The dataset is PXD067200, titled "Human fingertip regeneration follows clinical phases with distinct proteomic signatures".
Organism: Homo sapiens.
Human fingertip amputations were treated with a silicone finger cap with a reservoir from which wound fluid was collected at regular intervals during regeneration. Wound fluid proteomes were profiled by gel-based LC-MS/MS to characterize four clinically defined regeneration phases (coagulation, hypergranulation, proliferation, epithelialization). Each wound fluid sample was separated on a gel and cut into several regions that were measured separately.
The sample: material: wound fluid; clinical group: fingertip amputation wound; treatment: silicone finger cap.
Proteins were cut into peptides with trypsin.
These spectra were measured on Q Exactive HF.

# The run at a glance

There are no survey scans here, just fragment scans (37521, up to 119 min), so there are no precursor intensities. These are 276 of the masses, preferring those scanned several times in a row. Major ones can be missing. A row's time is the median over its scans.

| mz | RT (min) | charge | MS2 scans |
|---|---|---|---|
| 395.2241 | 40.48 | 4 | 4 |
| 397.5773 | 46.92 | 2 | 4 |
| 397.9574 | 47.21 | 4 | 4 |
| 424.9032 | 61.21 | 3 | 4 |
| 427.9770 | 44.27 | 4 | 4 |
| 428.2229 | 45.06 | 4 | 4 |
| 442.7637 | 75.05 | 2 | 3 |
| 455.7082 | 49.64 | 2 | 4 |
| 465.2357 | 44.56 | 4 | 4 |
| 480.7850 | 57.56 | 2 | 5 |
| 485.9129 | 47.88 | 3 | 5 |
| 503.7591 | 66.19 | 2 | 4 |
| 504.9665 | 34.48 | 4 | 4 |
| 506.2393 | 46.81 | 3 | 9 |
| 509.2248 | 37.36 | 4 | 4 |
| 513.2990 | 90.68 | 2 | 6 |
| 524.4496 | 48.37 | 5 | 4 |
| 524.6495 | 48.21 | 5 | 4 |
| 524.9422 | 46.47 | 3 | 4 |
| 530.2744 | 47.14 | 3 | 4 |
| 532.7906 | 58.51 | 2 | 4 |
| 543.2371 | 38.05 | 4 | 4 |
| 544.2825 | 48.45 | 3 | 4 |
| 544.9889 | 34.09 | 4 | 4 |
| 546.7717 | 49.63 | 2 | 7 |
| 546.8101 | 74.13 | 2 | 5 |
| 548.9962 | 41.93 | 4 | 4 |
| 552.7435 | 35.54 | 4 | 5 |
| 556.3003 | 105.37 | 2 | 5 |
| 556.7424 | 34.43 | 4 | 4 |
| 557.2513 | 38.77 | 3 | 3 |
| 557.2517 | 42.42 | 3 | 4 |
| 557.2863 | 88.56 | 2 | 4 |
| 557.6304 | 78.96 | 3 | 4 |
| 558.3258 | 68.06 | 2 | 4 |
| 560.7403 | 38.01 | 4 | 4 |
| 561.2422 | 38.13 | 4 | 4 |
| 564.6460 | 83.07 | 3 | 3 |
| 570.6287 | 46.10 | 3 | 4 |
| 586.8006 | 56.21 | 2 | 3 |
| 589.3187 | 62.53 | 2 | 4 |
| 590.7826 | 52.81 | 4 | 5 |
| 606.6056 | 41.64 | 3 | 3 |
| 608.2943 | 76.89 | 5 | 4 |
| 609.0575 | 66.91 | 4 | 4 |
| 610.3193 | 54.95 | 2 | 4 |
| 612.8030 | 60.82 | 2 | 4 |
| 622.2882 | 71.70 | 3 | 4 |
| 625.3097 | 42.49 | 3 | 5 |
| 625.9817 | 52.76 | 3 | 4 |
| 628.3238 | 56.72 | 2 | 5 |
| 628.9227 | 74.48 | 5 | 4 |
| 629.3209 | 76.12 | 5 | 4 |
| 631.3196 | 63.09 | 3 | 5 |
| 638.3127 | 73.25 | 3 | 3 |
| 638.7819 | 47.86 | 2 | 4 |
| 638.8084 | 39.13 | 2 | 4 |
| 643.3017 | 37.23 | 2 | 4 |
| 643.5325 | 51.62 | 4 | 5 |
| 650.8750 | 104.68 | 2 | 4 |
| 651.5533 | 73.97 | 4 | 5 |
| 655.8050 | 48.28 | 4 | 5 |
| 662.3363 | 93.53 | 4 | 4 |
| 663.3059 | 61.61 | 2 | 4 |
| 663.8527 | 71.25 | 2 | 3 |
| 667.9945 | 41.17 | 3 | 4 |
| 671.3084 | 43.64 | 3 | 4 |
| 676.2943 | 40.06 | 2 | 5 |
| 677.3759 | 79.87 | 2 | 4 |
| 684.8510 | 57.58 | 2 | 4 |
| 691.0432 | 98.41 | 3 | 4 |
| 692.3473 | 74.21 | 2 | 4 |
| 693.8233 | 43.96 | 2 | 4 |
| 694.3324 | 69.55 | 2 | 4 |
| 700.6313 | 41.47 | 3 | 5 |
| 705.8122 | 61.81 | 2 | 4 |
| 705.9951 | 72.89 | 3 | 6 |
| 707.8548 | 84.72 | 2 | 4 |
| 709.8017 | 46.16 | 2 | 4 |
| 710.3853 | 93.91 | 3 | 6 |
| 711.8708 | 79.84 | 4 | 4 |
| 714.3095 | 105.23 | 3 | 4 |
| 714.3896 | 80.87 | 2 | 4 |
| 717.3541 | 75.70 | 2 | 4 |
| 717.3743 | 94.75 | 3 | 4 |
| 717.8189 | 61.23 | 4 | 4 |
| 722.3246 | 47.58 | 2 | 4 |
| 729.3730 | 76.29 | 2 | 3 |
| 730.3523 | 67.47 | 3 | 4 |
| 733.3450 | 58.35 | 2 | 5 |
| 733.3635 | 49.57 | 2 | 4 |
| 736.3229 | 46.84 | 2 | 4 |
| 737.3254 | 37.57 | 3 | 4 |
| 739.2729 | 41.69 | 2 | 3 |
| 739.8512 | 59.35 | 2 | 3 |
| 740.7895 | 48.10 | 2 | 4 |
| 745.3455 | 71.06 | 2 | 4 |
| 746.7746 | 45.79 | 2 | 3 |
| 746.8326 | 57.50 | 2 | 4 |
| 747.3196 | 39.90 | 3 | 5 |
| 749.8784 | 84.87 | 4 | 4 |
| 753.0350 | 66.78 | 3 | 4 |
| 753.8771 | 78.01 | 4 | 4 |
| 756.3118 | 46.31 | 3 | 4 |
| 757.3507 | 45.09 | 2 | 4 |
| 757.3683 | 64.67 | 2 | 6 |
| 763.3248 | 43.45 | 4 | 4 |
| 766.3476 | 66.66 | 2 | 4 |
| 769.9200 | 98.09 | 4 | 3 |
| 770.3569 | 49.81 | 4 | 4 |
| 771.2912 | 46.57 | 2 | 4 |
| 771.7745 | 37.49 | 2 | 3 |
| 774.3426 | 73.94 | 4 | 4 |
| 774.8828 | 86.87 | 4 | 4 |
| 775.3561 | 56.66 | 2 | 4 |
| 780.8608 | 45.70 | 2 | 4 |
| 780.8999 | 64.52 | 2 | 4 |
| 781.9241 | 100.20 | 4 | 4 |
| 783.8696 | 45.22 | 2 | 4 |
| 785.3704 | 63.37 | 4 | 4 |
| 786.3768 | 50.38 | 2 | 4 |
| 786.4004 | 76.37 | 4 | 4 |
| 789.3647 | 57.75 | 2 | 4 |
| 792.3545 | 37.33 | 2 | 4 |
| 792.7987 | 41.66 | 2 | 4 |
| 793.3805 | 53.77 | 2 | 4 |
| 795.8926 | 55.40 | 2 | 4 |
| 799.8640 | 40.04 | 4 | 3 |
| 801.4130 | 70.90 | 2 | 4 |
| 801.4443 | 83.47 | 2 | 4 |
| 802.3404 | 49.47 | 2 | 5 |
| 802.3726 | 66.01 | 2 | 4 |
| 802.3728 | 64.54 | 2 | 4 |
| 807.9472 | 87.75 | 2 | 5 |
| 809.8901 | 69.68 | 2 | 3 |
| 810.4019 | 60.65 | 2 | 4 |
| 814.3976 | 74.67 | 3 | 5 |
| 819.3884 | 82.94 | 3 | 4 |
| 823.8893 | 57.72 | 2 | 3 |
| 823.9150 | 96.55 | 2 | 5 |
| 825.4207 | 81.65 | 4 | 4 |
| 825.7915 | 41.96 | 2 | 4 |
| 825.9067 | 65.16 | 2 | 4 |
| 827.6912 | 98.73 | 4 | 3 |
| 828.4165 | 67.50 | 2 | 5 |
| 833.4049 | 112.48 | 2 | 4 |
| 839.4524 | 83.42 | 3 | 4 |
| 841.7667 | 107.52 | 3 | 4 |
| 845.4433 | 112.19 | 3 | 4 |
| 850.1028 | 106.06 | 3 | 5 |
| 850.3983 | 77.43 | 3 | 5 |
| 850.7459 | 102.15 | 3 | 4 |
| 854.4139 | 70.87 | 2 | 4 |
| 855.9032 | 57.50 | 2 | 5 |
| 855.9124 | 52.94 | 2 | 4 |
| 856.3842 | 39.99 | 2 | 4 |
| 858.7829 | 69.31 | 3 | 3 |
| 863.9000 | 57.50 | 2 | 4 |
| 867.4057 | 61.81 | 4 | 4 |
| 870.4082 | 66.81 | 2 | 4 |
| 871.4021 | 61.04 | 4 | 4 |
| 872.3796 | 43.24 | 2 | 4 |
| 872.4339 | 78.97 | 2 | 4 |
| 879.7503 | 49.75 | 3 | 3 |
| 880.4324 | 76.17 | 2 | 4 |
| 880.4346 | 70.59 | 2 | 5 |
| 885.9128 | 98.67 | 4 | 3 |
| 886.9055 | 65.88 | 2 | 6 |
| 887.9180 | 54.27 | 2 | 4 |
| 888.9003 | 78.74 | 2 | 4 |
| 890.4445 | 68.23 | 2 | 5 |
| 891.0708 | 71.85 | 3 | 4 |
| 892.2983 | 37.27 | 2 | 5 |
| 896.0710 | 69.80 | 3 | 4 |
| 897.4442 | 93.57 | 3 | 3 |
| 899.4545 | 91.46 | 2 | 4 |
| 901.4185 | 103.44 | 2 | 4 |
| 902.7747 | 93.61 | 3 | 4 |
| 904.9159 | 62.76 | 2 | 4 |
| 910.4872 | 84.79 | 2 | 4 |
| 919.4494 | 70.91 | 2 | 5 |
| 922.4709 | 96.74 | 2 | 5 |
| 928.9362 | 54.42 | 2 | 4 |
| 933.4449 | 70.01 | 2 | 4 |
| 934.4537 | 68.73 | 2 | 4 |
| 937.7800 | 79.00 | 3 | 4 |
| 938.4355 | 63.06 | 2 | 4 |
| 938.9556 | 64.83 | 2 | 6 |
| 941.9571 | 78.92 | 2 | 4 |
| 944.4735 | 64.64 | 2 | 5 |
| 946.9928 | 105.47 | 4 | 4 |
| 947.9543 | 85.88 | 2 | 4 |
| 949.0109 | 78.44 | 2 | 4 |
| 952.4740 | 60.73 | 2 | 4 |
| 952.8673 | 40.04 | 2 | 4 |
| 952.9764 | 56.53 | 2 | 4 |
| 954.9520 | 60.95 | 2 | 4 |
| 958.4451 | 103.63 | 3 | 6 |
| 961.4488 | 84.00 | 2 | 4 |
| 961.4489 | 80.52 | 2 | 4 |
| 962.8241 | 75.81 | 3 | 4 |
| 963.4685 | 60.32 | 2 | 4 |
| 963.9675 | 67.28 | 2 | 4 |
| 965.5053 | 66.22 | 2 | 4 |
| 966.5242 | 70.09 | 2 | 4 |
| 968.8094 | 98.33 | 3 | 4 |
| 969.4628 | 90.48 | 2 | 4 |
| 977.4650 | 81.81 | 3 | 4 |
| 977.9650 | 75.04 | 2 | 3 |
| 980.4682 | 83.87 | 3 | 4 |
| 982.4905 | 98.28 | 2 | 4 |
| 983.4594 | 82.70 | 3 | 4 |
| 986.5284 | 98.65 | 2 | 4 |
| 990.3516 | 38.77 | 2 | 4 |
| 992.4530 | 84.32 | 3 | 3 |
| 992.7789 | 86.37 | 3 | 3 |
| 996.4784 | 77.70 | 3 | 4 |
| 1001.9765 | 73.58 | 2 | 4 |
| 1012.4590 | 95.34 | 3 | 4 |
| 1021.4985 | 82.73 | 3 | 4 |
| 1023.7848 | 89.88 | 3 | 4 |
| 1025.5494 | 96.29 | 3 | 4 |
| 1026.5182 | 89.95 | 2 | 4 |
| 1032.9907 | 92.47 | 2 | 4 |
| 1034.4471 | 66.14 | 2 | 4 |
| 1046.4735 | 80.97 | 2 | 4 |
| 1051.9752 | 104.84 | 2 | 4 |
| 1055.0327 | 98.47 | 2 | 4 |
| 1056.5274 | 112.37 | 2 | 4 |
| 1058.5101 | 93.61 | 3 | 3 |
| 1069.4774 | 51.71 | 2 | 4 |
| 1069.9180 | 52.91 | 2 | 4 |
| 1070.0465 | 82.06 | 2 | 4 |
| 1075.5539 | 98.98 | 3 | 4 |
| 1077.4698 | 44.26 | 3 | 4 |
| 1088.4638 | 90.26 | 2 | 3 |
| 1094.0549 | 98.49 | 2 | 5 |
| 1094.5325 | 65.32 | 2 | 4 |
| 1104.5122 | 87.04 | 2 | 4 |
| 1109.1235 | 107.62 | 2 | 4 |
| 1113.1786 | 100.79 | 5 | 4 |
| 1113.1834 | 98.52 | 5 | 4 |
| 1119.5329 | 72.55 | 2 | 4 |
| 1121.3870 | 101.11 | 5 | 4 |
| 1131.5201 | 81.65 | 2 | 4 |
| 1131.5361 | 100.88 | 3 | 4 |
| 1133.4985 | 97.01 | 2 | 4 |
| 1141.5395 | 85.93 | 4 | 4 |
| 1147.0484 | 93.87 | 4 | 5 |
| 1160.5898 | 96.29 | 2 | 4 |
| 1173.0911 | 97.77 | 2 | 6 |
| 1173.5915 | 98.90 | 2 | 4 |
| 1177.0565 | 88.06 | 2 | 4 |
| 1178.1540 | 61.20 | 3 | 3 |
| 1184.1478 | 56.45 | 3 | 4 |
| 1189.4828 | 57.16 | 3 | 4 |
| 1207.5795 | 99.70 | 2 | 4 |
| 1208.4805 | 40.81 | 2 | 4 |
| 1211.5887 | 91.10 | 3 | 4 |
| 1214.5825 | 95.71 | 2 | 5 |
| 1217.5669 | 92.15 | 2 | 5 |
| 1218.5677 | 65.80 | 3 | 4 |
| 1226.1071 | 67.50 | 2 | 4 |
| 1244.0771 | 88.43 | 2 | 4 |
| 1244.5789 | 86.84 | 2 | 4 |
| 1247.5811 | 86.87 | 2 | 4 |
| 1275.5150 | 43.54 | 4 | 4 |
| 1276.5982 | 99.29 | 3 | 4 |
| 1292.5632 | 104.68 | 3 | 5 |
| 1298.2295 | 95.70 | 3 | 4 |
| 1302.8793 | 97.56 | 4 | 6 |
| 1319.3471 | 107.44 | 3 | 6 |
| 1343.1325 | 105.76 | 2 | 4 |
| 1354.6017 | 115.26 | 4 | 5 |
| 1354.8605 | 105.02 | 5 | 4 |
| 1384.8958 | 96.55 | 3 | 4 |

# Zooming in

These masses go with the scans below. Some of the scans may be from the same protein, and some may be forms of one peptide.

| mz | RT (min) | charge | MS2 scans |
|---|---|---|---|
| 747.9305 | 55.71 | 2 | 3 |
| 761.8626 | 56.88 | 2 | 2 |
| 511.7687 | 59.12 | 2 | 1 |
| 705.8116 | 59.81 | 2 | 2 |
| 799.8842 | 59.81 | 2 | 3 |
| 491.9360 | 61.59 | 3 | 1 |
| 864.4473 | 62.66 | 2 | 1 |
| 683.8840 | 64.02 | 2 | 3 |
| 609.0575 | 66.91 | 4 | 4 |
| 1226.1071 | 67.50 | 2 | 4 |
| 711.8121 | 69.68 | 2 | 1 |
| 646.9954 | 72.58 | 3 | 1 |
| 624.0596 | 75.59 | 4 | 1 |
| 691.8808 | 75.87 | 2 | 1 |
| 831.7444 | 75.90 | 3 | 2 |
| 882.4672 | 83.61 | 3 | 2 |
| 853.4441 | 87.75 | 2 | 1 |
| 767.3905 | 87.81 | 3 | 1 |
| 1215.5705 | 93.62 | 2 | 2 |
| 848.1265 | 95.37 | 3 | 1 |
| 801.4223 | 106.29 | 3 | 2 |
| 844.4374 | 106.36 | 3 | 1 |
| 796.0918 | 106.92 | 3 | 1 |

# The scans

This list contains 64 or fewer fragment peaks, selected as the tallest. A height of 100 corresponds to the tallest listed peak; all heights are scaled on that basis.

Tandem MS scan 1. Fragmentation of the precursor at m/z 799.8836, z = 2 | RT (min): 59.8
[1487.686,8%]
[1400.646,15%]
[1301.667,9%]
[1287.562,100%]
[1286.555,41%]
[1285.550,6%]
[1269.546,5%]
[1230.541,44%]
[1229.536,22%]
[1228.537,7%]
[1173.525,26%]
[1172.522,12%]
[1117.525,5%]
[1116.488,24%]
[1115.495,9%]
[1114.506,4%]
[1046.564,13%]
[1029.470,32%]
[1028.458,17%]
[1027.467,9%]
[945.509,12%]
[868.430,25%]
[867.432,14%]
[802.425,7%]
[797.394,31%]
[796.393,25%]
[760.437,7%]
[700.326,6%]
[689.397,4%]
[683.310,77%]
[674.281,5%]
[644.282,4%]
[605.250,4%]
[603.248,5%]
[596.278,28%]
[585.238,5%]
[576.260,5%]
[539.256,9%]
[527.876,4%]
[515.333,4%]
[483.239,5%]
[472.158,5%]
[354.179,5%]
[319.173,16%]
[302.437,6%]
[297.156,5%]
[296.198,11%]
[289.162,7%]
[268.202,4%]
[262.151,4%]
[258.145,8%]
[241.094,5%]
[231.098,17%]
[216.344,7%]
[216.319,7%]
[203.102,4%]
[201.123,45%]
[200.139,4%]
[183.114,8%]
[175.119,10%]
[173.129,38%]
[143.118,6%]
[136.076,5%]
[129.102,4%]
Peptide call: ISIGGGSC[Carbamidomethyl]AISGGYGSR
ID confidence: 99%
Annotation: 136.08 (Imm-Y), 173.13 (a2), 175.12 (y1), 183.11 (b2-18), 201.12 (b2), 258.15 (internal SIG), 262.15 (y2), 296.20 (b3-18), 319.17 (y3), 539.26 (y5), 596.28 (y6), 683.31 (y7), 796.39 (y8), 867.43 (y9), 1027.47 (y10), 1114.51 (y11), 1117.53 (b13), 1228.54 (y13), 1285.55 (y14)

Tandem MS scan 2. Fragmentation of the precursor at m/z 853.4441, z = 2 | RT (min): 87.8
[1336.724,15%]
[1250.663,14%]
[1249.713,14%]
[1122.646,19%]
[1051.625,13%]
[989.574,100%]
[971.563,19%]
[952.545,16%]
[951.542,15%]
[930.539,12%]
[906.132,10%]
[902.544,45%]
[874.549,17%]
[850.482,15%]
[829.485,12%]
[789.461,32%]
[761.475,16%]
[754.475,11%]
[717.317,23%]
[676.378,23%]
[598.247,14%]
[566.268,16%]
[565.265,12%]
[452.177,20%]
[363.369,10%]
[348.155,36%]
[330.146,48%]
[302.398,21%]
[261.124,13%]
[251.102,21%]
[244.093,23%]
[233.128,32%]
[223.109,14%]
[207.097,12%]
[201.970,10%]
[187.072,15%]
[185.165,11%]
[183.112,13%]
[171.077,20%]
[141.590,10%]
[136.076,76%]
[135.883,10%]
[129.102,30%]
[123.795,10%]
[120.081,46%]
Peptide call: RYTIAALLSPYSYST
ID confidence: 99%
Annotation: 136.08 (Imm-Y), 207.10 (y2), 330.15 (internal SPY-18), 348.16 (internal SPY), 598.25 (internal PYSYS), 676.38 (b6), 789.46 (b7), 874.55 (a8), 902.54 (b8), 971.56 (b9-18), 989.57 (b9), 1336.72 (b12)

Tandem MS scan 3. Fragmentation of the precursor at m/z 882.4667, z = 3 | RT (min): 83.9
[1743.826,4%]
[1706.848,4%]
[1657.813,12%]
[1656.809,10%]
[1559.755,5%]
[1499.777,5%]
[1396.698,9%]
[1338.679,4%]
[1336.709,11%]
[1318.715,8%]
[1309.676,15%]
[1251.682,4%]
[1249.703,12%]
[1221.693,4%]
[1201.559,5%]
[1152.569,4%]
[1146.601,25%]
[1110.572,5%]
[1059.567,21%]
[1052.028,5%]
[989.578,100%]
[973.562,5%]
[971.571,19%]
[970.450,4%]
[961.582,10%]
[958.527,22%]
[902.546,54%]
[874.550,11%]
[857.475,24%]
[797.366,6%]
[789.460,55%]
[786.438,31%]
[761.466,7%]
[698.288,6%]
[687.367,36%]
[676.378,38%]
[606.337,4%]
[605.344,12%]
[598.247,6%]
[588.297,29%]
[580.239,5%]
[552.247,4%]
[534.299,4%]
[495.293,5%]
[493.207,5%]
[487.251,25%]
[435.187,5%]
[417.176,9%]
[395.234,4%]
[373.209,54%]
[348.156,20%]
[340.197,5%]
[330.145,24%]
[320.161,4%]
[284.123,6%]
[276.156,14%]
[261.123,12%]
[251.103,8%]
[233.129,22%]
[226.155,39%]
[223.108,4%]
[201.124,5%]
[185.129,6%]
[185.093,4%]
Compared with scan 2, the neutral mass is about 939.50 Da heavier. Shared peaks include that scan's b6, b7, b8, b9 and b12. Shifted by that mass: scan 2's y2 to 1146.60 (y11 here).
Peptide call: RYTIAALLSPYSYSTTAVVTNPKE
ID confidence: 99%
Annotation: 185.09 (internal SP), 185.13 (internal IA), 201.12 (internal LS), 223.11 (internal YS-28), 226.16 (internal PK), 233.13 (internal PY-28), 251.10 (internal YS), 261.12 (internal PY), 276.16 (y2), 330.15 (internal SPY-18), 340.20 (internal NPK), 348.16 (internal SPY), 373.21 (y3), 395.23 (b7(2+)), 435.19 (internal SPYS), 487.25 (y4), 495.29 (b9(2+)), 534.30 (b4), 588.30 (y5), 598.25 (internal PYSYS), 605.34 (b5), 676.38 (b6), 687.37 (y6), 761.47 (a7), 786.44 (y7), 789.46 (b7), 857.48 (y8), 874.55 (a8), 902.55 (b8), 958.53 (y9), 961.58 (a9), 971.57 (b9-18), 989.58 (b9), 1059.57 (y10), 1146.60 (y11), 1221.69 (a11), 1249.70 (b11), 1309.68 (y12), 1318.72 (b12-18), 1336.71 (b12), 1396.70 (y13), 1499.78 (b13), 1559.76 (y14), 1656.81 (y15), 1657.81 (y15 13C), 1743.83 (y16)

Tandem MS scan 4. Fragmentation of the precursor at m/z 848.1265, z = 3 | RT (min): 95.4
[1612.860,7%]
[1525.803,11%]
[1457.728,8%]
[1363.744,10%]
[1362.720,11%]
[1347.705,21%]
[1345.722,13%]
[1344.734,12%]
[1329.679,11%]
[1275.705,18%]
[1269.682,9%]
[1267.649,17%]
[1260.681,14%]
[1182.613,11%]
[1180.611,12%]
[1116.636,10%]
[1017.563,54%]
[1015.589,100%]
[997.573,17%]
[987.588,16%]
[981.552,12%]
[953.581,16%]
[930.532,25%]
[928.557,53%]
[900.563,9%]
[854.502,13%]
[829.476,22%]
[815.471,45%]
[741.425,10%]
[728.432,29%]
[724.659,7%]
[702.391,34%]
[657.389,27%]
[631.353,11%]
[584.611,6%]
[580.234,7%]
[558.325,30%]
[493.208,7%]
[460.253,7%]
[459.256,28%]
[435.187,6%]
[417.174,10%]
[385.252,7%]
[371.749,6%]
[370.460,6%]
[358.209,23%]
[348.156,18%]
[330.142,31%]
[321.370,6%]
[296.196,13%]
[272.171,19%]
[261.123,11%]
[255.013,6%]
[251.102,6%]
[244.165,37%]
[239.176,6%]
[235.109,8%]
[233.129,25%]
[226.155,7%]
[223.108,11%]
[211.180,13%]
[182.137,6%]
Peptide call: [Delta:H(2)C(2)]-RYTIAALLSPYSYSTTAVVTNPK
ID confidence: 30%
Annotation: 223.11 (internal YS-28), 226.16 (y2-18), 233.13 (internal PY-28), 244.17 (y2), 251.10 (internal YS), 261.12 (internal PY), 330.14 (internal SPY-18), 348.16 (internal SPY), 358.21 (y3), 435.19 (internal SPYS), 459.26 (y4), 558.33 (y5), 631.35 (b5), 657.39 (y6), 702.39 (b6), 728.43 (y7), 815.47 (b7), 829.48 (y8), 900.56 (a8), 928.56 (b8), 930.53 (y9), 997.57 (b9-18), 1015.59 (b9), 1017.56 (y10), 1180.61 (y11), 1267.65 (y12), 1275.71 (b11), 1344.73 (b12-18), 1345.72 (b12-17), 1362.72 (b12), 1525.80 (b13)

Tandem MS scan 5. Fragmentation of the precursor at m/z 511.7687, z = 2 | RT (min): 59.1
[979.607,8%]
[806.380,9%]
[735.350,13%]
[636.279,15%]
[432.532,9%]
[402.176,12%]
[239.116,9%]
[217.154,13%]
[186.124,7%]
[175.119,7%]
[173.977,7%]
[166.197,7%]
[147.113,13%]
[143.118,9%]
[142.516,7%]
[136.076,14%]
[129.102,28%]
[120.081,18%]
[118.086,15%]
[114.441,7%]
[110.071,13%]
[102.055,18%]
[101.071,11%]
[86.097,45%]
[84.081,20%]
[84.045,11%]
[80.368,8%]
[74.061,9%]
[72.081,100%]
Peptide call: THYYAVAVV
ID confidence: 99%
Annotation: 72.08 (Imm-V), 74.06 (a1), 110.07 (Imm-H), 118.09 (y1), 136.08 (Imm-Y), 217.15 (y2), 239.12 (b2), 402.18 (b3), 636.28 (b5), 735.35 (b6), 806.38 (b7)

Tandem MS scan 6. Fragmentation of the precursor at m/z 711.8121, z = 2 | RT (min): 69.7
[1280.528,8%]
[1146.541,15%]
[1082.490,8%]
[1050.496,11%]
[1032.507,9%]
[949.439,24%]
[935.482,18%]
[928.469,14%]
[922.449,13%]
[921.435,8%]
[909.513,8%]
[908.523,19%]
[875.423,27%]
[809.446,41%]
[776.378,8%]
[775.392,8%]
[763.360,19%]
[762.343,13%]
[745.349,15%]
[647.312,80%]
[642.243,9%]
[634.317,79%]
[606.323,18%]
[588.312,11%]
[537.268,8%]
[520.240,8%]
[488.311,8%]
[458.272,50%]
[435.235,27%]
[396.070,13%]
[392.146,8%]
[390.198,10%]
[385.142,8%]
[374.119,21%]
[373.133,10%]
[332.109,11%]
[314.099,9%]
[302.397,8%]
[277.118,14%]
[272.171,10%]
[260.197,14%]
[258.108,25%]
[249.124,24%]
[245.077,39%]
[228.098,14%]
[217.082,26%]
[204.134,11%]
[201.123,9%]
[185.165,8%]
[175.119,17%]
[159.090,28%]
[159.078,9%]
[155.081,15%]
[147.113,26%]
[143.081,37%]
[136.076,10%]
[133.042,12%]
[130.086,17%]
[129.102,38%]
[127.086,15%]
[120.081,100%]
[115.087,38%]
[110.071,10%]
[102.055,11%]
Peptide call: AADDTWEPFAS[Formyl]GK
ID confidence: 85%
Annotation: 102.06 (Imm-E), 115.09 (a2), 120.08 (Imm-F), 129.10 (y1-18), 130.09 (y1-17), 143.08 (b2), 147.11 (y1), 159.09 (Imm-W), 204.13 (y2), 258.11 (b3), 314.10 (internal DDT-18), 332.11 (internal DDT), 373.13 (b4), 390.20 (y4), 520.24 (y5-17), 537.27 (y5), 634.32 (y6), 745.35 (y7-18), 763.36 (y7), 949.44 (y8), 1050.50 (y9)

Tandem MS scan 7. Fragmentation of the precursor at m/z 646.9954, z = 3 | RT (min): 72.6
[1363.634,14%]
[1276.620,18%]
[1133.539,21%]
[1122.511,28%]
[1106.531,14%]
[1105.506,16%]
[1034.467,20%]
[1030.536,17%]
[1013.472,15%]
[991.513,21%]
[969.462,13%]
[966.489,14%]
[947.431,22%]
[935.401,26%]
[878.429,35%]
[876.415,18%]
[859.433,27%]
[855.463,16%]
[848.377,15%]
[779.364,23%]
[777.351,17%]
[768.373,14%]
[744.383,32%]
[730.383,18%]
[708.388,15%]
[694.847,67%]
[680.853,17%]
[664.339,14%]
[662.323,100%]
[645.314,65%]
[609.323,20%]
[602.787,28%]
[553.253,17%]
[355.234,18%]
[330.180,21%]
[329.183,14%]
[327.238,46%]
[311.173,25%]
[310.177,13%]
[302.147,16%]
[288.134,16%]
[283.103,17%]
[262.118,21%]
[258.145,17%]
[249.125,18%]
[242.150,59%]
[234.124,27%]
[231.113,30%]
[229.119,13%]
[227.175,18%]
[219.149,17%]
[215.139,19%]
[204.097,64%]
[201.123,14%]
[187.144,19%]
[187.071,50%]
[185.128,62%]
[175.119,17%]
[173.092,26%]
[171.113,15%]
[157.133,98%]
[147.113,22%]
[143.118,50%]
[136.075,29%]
Peptide call: ALGISPFHEHAEVVFTAN
ID confidence: 90%
Annotation: 157.13 (a2), 185.13 (b2), 187.07 (y2-17), 204.10 (y2), 242.15 (b3), 258.15 (internal GIS), 327.24 (a4), 355.23 (b4), 645.31 (b12(2+)), 694.85 (b13(2+)), 744.38 (b14(2+)), 859.43 (b16-18(2+))

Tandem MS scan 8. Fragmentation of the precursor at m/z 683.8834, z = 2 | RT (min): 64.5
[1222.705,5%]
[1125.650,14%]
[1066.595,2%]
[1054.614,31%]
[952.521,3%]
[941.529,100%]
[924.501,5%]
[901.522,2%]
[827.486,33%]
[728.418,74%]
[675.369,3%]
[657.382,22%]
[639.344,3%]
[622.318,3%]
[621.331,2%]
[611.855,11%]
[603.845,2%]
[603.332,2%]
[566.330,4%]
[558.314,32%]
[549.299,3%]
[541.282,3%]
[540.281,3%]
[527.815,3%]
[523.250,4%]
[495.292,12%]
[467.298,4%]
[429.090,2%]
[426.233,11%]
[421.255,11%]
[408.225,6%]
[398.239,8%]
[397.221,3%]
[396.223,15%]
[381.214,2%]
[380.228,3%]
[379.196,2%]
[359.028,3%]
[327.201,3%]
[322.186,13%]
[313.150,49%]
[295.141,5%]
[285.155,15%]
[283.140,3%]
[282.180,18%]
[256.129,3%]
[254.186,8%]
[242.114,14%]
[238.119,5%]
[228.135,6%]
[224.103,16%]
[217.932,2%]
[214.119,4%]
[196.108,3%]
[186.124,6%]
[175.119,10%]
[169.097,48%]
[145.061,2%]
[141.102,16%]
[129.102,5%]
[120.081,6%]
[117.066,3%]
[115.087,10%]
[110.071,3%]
Peptide call: GSPAINVAVHVFR
ID confidence: 99%
Annotation: 110.07 (Imm-H), 117.07 (a2), 120.08 (Imm-F), 141.10 (internal PA-28), 145.06 (b2), 169.10 (internal PA), 175.12 (y1), 214.12 (a3), 224.10 (b3-18), 228.14 (internal IN), 238.12 (internal SPA-18), 242.11 (b3), 256.13 (internal SPA), 282.18 (internal PAI), 285.16 (a4), 295.14 (b4-18), 313.15 (b4), 322.19 (y2), 327.20 (internal INV), 396.22 (internal PAIN), 398.24 (a5), 408.23 (b5-18), 421.26 (y3), 426.23 (b5), 495.29 (internal PAINV), 523.25 (b6-17), 527.82 (y9(2+)), 540.28 (b6), 541.28 (y4-17), 558.31 (y4), 566.33 (internal PAINVA), 611.86 (y11(2+)), 621.33 (b7-18), 622.32 (b7-17), 639.34 (b7), 657.38 (y5), 675.37 (precursor-17(2+)), 728.42 (y6), 827.49 (y7), 924.50 (y8-17), 941.53 (y8), 1054.61 (y9), 1125.65 (y10), 1222.71 (y11)

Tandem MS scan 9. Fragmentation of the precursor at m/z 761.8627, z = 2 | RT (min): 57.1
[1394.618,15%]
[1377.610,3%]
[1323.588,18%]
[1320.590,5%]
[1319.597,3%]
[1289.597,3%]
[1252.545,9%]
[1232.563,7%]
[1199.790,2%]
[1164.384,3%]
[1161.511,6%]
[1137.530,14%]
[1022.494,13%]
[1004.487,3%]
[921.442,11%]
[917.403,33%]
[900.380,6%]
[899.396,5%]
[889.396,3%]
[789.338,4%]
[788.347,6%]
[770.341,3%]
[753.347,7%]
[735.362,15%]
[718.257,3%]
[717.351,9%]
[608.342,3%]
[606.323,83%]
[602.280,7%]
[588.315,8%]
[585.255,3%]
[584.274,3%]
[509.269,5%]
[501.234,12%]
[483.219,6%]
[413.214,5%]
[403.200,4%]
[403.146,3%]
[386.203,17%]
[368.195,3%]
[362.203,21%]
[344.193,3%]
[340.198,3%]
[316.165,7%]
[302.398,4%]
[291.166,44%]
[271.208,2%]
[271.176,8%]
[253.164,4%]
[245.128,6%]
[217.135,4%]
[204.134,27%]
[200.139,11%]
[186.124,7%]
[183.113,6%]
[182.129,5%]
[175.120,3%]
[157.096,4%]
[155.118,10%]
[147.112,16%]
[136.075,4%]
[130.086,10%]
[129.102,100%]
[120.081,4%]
Peptide call: KAADDTWEPFASGK
ID confidence: 99%
Annotation: 120.08 (Imm-F), 129.10 (y1-18), 130.09 (y1-17), 147.11 (y1), 182.13 (b2-18), 183.11 (b2-17), 186.12 (y2-18), 200.14 (b2), 204.13 (y2), 217.14 (internal PF-28), 245.13 (internal PF), 253.16 (b3-18), 271.18 (b3), 291.17 (y3), 316.17 (internal PFA), 344.19 (y4-18), 362.20 (y4), 368.20 (b4-18), 386.20 (b4), 403.15 (internal ADDT), 403.20 (internal PFAS), 483.22 (b5-18), 501.23 (b5), 509.27 (y5), 584.27 (b6-18), 585.26 (b6-17), 588.32 (y6-18), 602.28 (b6), 606.32 (y6), 717.35 (y7-18), 735.36 (y7), 753.35 (precursor-17(2+)), 770.34 (b7-18), 788.35 (b7), 899.40 (b8-18), 900.38 (b8-17), 917.40 (b8), 921.44 (y8), 1004.49 (y9-18), 1022.49 (y9), 1137.53 (y10), 1161.51 (b10), 1232.56 (b11), 1252.55 (y11), 1319.60 (b12), 1323.59 (y12), 1377.61 (y13-17), 1394.62 (y13)

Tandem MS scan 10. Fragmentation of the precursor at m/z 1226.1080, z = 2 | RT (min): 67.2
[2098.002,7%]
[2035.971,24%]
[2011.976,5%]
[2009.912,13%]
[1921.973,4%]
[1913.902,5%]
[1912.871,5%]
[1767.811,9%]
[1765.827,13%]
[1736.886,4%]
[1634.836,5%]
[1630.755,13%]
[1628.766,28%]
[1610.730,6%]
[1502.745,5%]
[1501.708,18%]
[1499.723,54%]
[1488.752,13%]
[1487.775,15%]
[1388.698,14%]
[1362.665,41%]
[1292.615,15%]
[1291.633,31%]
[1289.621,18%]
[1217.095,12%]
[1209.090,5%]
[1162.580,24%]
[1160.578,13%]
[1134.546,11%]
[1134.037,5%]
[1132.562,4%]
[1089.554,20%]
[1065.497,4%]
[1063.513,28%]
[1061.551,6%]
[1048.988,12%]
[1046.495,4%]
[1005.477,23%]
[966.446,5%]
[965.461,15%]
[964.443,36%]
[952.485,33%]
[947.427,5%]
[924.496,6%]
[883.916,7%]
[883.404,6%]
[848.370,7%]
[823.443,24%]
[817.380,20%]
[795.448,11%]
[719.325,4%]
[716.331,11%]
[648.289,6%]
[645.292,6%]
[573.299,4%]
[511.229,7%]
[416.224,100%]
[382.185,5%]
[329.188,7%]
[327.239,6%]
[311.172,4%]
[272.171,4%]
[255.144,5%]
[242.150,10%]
Peptide call: ALGISPFHEHAEVVFTANDSGPR
ID confidence: 99%
Annotation: 242.15 (b3), 255.14 (y2-17), 272.17 (y2), 329.19 (y3), 382.19 (internal PFH), 416.22 (y4), 511.23 (internal PFHE), 645.29 (y6), 648.29 (internal PFHEH), 716.33 (y7), 719.33 (internal PFHEHA), 795.45 (a8), 817.38 (y8), 823.44 (b8), 883.40 (y16(2+)), 924.50 (a9), 947.43 (y9-17), 952.49 (b9), 964.44 (y9), 1005.48 (y18(2+)), 1046.50 (y10-17), 1048.99 (y19(2+)), 1061.55 (a10), 1063.51 (y10), 1089.55 (b10), 1134.04 (y21(2+)), 1134.55 (y21(2+) 13C), 1160.58 (b11), 1162.58 (y11), 1217.10 (precursor-18(2+)), 1289.62 (b12), 1291.63 (y12), 1362.67 (y13), 1388.70 (b13), 1487.78 (b14), 1499.72 (y14), 1610.73 (y15-18), 1628.77 (y15), 1634.84 (b15), 1765.83 (y16), 1912.87 (y17), 2009.91 (y18), 2035.97 (b19)

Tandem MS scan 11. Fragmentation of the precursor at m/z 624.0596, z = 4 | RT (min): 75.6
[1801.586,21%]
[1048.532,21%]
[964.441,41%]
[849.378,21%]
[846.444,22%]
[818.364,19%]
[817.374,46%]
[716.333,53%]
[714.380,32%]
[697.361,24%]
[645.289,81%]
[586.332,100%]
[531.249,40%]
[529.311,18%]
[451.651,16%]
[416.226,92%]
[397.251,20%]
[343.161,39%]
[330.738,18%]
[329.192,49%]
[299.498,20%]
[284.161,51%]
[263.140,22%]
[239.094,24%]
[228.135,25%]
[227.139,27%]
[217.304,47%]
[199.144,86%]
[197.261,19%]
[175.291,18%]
Peptide call: [Acetyl]-ALGISPFHEHAEVVFTANDSGPR
ID confidence: 40%
Annotation: 199.14 (a2), 227.14 (b2), 284.16 (b3), 329.19 (y3), 397.25 (b4), 416.23 (y4), 531.25 (y5), 645.29 (y6), 716.33 (y7), 817.37 (y8), 964.44 (y9)

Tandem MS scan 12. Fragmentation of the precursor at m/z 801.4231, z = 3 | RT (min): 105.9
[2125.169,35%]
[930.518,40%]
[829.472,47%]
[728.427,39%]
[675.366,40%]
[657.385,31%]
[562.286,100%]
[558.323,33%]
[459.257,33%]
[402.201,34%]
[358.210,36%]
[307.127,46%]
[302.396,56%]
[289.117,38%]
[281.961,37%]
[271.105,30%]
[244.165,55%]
Peptide call: [Acetyl]-YTIAALLSPYSYSTTAVVTNPK
ID confidence: 90%
Annotation: 244.17 (y2), 289.12 (b2-18), 307.13 (b2), 358.21 (y3), 402.20 (b3-18), 459.26 (y4), 558.32 (y5), 562.29 (b5), 657.39 (y6), 675.37 (b6), 728.43 (y7), 829.47 (y8), 930.52 (y9)

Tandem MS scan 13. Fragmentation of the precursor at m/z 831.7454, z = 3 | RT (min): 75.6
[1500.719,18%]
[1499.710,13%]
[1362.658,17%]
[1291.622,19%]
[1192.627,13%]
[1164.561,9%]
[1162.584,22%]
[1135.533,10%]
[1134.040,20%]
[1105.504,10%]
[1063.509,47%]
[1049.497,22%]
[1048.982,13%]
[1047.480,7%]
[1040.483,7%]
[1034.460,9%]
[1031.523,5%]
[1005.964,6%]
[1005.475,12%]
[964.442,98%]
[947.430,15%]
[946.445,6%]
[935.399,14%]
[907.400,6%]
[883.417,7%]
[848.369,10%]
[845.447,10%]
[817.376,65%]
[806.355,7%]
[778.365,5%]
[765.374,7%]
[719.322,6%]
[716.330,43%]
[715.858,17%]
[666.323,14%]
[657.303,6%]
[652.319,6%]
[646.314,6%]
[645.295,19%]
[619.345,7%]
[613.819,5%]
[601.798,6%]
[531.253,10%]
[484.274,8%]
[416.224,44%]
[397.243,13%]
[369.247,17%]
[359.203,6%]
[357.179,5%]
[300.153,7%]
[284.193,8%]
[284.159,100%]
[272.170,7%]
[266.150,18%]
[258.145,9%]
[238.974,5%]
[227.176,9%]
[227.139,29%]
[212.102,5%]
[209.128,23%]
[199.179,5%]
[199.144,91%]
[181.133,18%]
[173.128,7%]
Compared with scan 10, this peptide measures about 42.01 Da heavier. Shared peaks include that scan's y11, y12, y13, y14, y16(2+), y18(2+), y19(2+) and y21(2+). Shifted by that mass: scan 10's b3 to 284.16.
Peptide call: [Acetyl]-ALGISPFHEHAEVVFTANDSGPR
ID confidence: 85%
Annotation: 199.14 (a2), 209.13 (b2-18), 227.14 (b2), 258.15 (internal GIS), 266.15 (b3-18), 272.17 (y2), 284.16 (b3), 300.15 (internal AEV), 369.25 (a4), 397.24 (b4), 416.22 (y4), 484.27 (b5), 531.25 (y5), 601.80 (b11(2+)), 645.30 (y6), 646.31 (y12(2+)), 666.32 (b12(2+)), 715.86 (b13(2+)), 716.33 (y7), 719.32 (internal PFHEHA), 817.38 (y8), 883.42 (y16(2+)), 946.45 (y9-18), 947.43 (y9-17), 964.44 (y9), 1005.48 (y18(2+)), 1040.48 (y19-17(2+)), 1048.98 (y19(2+)), 1063.51 (y10), 1134.04 (y21(2+)), 1162.58 (y11), 1291.62 (y12), 1362.66 (y13), 1499.71 (y14), 1500.72 (y14 13C)

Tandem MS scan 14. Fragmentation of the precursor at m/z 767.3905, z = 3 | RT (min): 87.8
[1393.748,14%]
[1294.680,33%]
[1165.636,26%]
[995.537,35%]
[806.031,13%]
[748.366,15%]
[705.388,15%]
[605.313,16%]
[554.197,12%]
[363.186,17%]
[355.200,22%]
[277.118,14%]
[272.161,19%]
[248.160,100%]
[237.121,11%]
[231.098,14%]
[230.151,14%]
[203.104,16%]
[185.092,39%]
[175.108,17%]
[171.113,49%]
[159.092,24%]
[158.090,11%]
Peptide call: GLTTEEEFVEGIYKVEIDTK
ID confidence: 90%
Annotation: 171.11 (b2), 175.11 (internal TT-28), 185.09 (internal TT-18), 203.10 (internal TT), 230.15 (y2-18), 231.10 (internal TE), 248.16 (y2), 272.16 (b3), 277.12 (internal EF), 355.20 (b4-18), 363.19 (y3), 605.31 (y5), 995.54 (y8), 1165.64 (y10), 1294.68 (y11), 1393.75 (y12)

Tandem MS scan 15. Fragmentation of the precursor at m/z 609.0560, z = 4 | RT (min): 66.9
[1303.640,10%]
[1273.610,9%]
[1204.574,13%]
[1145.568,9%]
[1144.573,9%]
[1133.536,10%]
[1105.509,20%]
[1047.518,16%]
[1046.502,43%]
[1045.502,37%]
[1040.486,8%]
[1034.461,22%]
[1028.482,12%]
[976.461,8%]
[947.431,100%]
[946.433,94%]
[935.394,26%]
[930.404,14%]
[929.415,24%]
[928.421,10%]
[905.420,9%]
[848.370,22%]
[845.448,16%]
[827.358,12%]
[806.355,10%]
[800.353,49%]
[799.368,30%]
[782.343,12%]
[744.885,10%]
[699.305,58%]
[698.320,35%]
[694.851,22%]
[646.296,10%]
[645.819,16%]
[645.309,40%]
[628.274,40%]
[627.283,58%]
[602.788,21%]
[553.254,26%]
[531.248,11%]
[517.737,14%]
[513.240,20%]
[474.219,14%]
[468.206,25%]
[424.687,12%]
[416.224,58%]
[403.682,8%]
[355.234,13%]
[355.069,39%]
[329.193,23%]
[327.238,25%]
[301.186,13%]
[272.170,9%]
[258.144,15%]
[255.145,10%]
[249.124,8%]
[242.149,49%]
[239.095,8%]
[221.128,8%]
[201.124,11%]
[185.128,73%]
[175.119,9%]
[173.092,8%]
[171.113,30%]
Against scan 10, the neutral mass is about 18.01 Da lighter. Recurring here: scan 10's b3, y2, y3 and y4. Moved by the same mass: scan 10's y6 to 627.28, y7 to 698.32, y8 to 799.37, y9 to 946.43, y10 to 1045.50.
Peptide call: ALGISPFHEHAEVVFTAND[Dehydrated]SGPR
ID confidence: 85%
Annotation: 171.11 (internal LG), 173.09 (internal TA), 175.12 (y1), 185.13 (b2), 201.12 (internal IS), 221.13 (internal FT-28), 242.15 (b3), 249.12 (internal FT), 255.15 (y2-17), 258.14 (internal GIS), 272.17 (y2), 327.24 (a4), 329.19 (y3), 355.23 (b4), 416.22 (y4), 513.24 (y5), 627.28 (y6), 645.31 (b12(2+)), 694.85 (b13(2+)), 698.32 (y7), 782.34 (y8-17), 799.37 (y8), 928.42 (y9-18), 929.42 (y9-17), 946.43 (y9), 947.43 (y9 13C), 1028.48 (y10-17), 1045.50 (y10), 1046.50 (y10 13C), 1144.57 (y11), 1145.57 (y11 13C), 1273.61 (y12)

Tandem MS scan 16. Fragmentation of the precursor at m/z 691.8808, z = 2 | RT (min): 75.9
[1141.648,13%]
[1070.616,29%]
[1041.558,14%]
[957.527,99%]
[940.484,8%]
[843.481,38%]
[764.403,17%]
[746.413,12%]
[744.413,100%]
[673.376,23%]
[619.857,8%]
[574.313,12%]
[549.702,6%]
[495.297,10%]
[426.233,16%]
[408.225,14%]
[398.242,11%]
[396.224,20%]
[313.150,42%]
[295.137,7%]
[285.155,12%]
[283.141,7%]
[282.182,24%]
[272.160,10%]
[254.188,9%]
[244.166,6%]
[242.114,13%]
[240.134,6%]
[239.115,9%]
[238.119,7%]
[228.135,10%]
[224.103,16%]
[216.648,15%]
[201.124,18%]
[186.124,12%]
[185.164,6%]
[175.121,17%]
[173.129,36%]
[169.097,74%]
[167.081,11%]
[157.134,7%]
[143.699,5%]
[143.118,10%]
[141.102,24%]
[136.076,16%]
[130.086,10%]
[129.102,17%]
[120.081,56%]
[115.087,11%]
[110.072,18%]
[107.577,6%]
Against scan 8, this peptide measures about 15.99 Da heavier. Recurring here: that scan's b3, b4, b5 and y1. Shifted by that mass: that scan's y4 to 574.31, y5 to 673.38, y6 to 744.41, y7 to 843.48, y8 to 957.53.
Peptide call: GSPAINVAVH[Oxidation]VFR
ID confidence: 70%
Annotation: 110.07 (Imm-H), 120.08 (Imm-F), 141.10 (internal PA-28), 169.10 (internal PA), 175.12 (y1), 224.10 (b3-18), 228.14 (internal IN), 242.11 (b3), 282.18 (internal PAI), 285.16 (a4), 295.14 (b4-18), 313.15 (b4), 396.22 (internal PAIN), 398.24 (a5), 408.23 (b5-18), 426.23 (b5), 574.31 (y4), 619.86 (y11(2+)), 673.38 (y5), 744.41 (y6), 843.48 (y7), 940.48 (y8-17), 957.53 (y8), 1070.62 (y9), 1141.65 (y10)

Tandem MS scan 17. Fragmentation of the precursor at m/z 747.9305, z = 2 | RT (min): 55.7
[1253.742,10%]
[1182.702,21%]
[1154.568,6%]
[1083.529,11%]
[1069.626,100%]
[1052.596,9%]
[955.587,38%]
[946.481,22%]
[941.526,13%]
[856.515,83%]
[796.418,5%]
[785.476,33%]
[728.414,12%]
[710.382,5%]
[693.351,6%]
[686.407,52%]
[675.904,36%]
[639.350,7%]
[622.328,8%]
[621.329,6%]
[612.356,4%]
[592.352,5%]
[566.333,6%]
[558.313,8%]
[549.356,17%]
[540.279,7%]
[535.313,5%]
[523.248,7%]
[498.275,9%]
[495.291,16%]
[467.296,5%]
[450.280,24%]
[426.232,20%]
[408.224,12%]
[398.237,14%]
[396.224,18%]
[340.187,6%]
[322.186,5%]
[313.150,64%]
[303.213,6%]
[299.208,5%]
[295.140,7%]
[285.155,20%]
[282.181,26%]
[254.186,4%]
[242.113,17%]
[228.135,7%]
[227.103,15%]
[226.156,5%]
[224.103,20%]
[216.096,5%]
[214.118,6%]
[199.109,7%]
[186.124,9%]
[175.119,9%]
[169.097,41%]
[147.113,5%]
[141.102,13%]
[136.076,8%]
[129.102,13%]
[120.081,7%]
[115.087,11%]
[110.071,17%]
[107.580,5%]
Compared with scan 8, the neutral mass is about 128.09 Da heavier. The peaks in common include scan 8's b3, b4, b5, b6 and b7. Moved by the same mass: that scan's y1 to 303.21 (y2 here), y2 to 450.28 (y3 here), y3 to 549.36 (y4 here), y4 to 686.41 (y5 here), y5 to 785.48 (y6 here).
Peptide call: GSPAINVAVHVFRK
ID confidence: 99%
Annotation: 110.07 (Imm-H), 120.08 (Imm-F), 129.10 (y1-18), 141.10 (internal PA-28), 147.11 (y1), 169.10 (internal PA), 214.12 (a3), 224.10 (b3-18), 228.14 (internal IN), 242.11 (b3), 282.18 (internal PAI), 285.16 (a4), 295.14 (b4-18), 303.21 (y2), 313.15 (b4), 396.22 (internal PAIN), 398.24 (a5), 408.22 (b5-18), 426.23 (b5), 450.28 (y3), 495.29 (internal PAINV), 523.25 (b6-17), 535.31 (y9(2+)), 540.28 (b6), 549.36 (y4), 566.33 (internal PAINVA), 621.33 (b7-18), 622.33 (b7-17), 639.35 (b7), 675.90 (y12(2+)), 686.41 (y5), 693.35 (b8-17), 710.38 (b8), 785.48 (y6), 856.52 (y7), 955.59 (y8), 1052.60 (y9-17), 1069.63 (y9), 1182.70 (y10), 1253.74 (y11)

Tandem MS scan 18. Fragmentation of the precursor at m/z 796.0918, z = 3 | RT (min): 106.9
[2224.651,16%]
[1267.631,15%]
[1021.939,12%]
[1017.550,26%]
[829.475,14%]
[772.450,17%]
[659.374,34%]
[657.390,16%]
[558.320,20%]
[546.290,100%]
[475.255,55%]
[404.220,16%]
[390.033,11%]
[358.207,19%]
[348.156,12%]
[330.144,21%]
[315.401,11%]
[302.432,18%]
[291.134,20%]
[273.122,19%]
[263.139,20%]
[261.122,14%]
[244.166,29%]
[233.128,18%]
Compared with scan 12, the neutral mass is about 15.99 Da lighter. Recurring here: scan 12's y2, y3, y5, y6 and y8. Moved by the same mass: that scan's b2 to 291.13, b5 to 546.29, b6 to 659.37.
Peptide call: [Delta:H(2)C(2)]-YTIAALLSPYSYSTTAVVTNPK
ID confidence: 90%
Annotation: 233.13 (internal PY-28), 244.17 (y2), 261.12 (internal PY), 263.14 (a2), 273.12 (b2-18), 291.13 (b2), 330.14 (internal SPY-18), 348.16 (internal SPY), 358.21 (y3), 404.22 (b3), 475.26 (b4), 546.29 (b5), 558.32 (y5), 657.39 (y6), 659.37 (b6), 772.45 (b7), 829.48 (y8), 1017.55 (y10), 1267.63 (y12)

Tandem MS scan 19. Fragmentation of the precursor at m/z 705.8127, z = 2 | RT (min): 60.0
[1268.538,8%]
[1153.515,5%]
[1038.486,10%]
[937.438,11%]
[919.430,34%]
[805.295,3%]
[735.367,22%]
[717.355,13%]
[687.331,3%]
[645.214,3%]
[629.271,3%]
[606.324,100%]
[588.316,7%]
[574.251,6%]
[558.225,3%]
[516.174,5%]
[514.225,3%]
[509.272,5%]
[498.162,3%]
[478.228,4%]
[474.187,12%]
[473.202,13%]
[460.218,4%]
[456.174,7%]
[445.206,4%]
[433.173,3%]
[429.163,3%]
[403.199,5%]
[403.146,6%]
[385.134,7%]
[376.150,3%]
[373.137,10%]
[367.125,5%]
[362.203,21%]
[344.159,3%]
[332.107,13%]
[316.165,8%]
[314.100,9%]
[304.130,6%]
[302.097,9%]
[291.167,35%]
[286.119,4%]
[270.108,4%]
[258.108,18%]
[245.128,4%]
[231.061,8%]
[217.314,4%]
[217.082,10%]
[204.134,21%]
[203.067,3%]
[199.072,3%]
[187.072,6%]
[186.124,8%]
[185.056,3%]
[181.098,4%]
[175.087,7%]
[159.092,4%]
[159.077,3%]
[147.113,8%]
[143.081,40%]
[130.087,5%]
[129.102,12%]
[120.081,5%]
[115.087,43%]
Against scan 6, this peptide measures about 12.00 Da lighter. Shared peaks include scan 6's b2, b3, b4, y1 and y2. Moved by the same mass: that scan's y8 to 937.44, y9 to 1038.49.
Peptide call: AADDTW[Oxidation]EPFASGK
ID confidence: 90%
Annotation: 115.09 (a2), 120.08 (Imm-F), 129.10 (y1-18), 130.09 (y1-17), 143.08 (b2), 147.11 (y1), 159.08 (internal AS), 159.09 (Imm-W), 186.12 (y2-18), 187.07 (internal AD), 199.07 (internal DT-18), 203.07 (internal DD-28), 204.13 (y2), 217.08 (internal DT), 231.06 (internal DD), 245.13 (internal PF), 258.11 (b3), 286.12 (internal TW[Oxidation]-18), 291.17 (y3), 302.10 (internal ADD), 304.13 (internal TW[Oxidation]), 314.10 (internal DDT-18), 316.17 (internal PFA), 332.11 (internal DDT), 362.20 (y4), 373.14 (b4), 403.15 (internal ADDT), 403.20 (internal PFAS), 433.17 (internal TW[Oxidation]E), 445.21 (internal EPFA), 456.17 (b5-18), 460.22 (y8-18(2+)), 474.19 (b5), 509.27 (y5), 588.32 (y6-18), 606.32 (y6), 717.36 (y7-18), 735.37 (y7), 805.30 (b7), 919.43 (y8-18), 937.44 (y8), 1038.49 (y9), 1153.52 (y10), 1268.54 (y11)

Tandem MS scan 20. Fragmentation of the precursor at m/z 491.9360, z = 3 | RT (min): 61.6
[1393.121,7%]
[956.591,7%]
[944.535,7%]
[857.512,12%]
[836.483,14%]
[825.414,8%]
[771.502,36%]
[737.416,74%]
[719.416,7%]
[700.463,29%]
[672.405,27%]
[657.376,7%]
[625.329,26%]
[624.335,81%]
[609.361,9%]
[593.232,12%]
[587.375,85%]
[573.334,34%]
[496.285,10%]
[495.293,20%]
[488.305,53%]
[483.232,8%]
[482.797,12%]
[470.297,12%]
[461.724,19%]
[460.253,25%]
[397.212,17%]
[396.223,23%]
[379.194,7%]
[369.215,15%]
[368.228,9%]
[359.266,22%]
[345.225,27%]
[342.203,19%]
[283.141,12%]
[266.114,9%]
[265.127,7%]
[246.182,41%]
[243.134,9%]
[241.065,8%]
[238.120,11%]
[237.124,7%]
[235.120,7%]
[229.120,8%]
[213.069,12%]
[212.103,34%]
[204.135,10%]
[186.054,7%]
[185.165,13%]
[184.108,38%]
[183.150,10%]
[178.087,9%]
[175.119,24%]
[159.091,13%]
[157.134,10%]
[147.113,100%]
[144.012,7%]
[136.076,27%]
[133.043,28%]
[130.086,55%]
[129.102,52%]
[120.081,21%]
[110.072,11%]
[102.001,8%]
Peptide call: C[Carbamidomethyl]PLM[Oxidation]VK[Carbamidomethyl]VLDAVR
ID confidence: 40%
Annotation: 133.04 (a1), 175.12 (y1), 345.23 (y3), 460.25 (y4), 573.33 (y5), 657.38 (y11(2+)), 672.41 (y6), 857.51 (y7), 956.59 (y8)

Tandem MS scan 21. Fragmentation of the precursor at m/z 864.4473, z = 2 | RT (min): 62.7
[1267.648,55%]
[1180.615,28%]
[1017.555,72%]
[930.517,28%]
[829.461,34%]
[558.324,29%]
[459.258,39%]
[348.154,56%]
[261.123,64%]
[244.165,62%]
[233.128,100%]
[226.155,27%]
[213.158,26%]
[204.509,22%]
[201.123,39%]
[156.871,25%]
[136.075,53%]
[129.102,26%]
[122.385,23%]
Relative to scan 18, the neutral mass is about 658.37 Da lighter. Recurring here: scan 18's y2, y5, y10 and y12.
Peptide call: LSPYSYSTTAVVTNPK
ID confidence: 99%
Annotation: 129.10 (y1-18), 136.08 (Imm-Y), 201.12 (b2), 226.16 (y2-18), 233.13 (internal PY-28), 244.17 (y2), 261.12 (internal PY), 348.15 (internal SPY), 459.26 (y4), 558.32 (y5), 930.52 (y9), 1017.56 (y10), 1180.62 (y11), 1267.65 (y12)

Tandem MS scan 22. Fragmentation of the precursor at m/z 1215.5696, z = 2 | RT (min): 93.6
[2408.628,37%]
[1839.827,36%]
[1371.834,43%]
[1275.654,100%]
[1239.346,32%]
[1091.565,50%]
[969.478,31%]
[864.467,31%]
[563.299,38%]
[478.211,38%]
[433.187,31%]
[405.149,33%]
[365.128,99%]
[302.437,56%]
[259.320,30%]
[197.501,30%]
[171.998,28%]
Peptide call: C[Carbamidomethyl]GFLLWC[Carbamidomethyl]M[Oxidation]APSPSNGAELLYK
ID confidence: 90%
Annotation: 365.13 (b3), 478.21 (b4), 1091.57 (y10), 1275.65 (y12), 1839.83 (y16)

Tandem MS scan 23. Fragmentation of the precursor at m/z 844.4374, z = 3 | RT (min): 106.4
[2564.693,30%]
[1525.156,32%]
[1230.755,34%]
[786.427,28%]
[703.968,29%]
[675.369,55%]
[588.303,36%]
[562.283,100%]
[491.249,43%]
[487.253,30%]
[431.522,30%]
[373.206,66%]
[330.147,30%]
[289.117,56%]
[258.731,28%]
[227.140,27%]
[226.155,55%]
Peptide call: [Acetyl]-YTIAALLSPYSYSTTAVVTNPKE
ID confidence: 40%
Annotation: 226.16 (internal PK), 289.12 (b2-18), 373.21 (y3), 487.25 (y4), 491.25 (b4), 562.28 (b5), 588.30 (y5), 675.37 (b6), 786.43 (y7)

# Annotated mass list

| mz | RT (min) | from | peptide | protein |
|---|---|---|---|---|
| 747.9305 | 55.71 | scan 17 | GSPAINVAVHVFRK | TTR |
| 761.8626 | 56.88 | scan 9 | KAADDTWEPFASGK | TTR |
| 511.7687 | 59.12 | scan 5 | THYYAVAVV | LTF |
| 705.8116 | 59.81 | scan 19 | AADDTW[Oxidation]EPFASGK | TTR |
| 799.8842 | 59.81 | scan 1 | ISIGGGSC[Carbamidomethyl]AISGGYGSR | KRT6A (or a close relative) |
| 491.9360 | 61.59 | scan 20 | C[Carbamidomethyl]PLM[Oxidation]VK[Carbamidomethyl]VLDAVR (only a guess) | TTR, if the peptide is right |
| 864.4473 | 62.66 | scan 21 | LSPYSYSTTAVVTNPK | TTR |
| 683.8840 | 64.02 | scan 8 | GSPAINVAVHVFR | TTR |
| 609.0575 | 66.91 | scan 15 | ALGISPFHEHAEVVFTAND[Dehydrated]SGPR | TTR |
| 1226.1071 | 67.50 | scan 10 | ALGISPFHEHAEVVFTANDSGPR | TTR |
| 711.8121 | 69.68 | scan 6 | AADDTWEPFAS[Formyl]GK | TTR |
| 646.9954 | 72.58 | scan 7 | ALGISPFHEHAEVVFTAN | TTR |
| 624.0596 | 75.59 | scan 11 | [Acetyl]-ALGISPFHEHAEVVFTANDSGPR (only a guess) | TTR, if the peptide is right |
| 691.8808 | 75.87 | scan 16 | GSPAINVAVH[Oxidation]VFR (uncertain) | TTR, if the peptide is right |
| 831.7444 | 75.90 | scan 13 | [Acetyl]-ALGISPFHEHAEVVFTANDSGPR | TTR |
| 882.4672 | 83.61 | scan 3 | RYTIAALLSPYSYSTTAVVTNPKE | TTR |
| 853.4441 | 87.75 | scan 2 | RYTIAALLSPYSYST | TTR |
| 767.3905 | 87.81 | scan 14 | GLTTEEEFVEGIYKVEIDTK | TTR |
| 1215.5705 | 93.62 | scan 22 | C[Carbamidomethyl]GFLLWC[Carbamidomethyl]M[Oxidation]APSPSNGAELLYK | REEP5 |
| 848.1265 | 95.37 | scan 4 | [Delta:H(2)C(2)]-RYTIAALLSPYSYSTTAVVTNPK (only a guess) | TTR, if the peptide is right |
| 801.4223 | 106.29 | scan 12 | [Acetyl]-YTIAALLSPYSYSTTAVVTNPK | TTR |
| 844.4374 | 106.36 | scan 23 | [Acetyl]-YTIAALLSPYSYSTTAVVTNPKE (only a guess) | TTR, if the peptide is right |
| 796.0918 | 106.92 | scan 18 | [Delta:H(2)C(2)]-YTIAALLSPYSYSTTAVVTNPK | TTR |

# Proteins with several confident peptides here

- Scans 2, 3, 6, 7, 8, 9, 10, 12, 13, 14, 15, 17, 18, 19 and 21: 11 peptides of Transthyretin (TTR, P02766). These scans cover residues 42-68, 77-96 and 101-147 of its 147 residues. Scans 4, 11, 16, 20 and 23 may belong here too.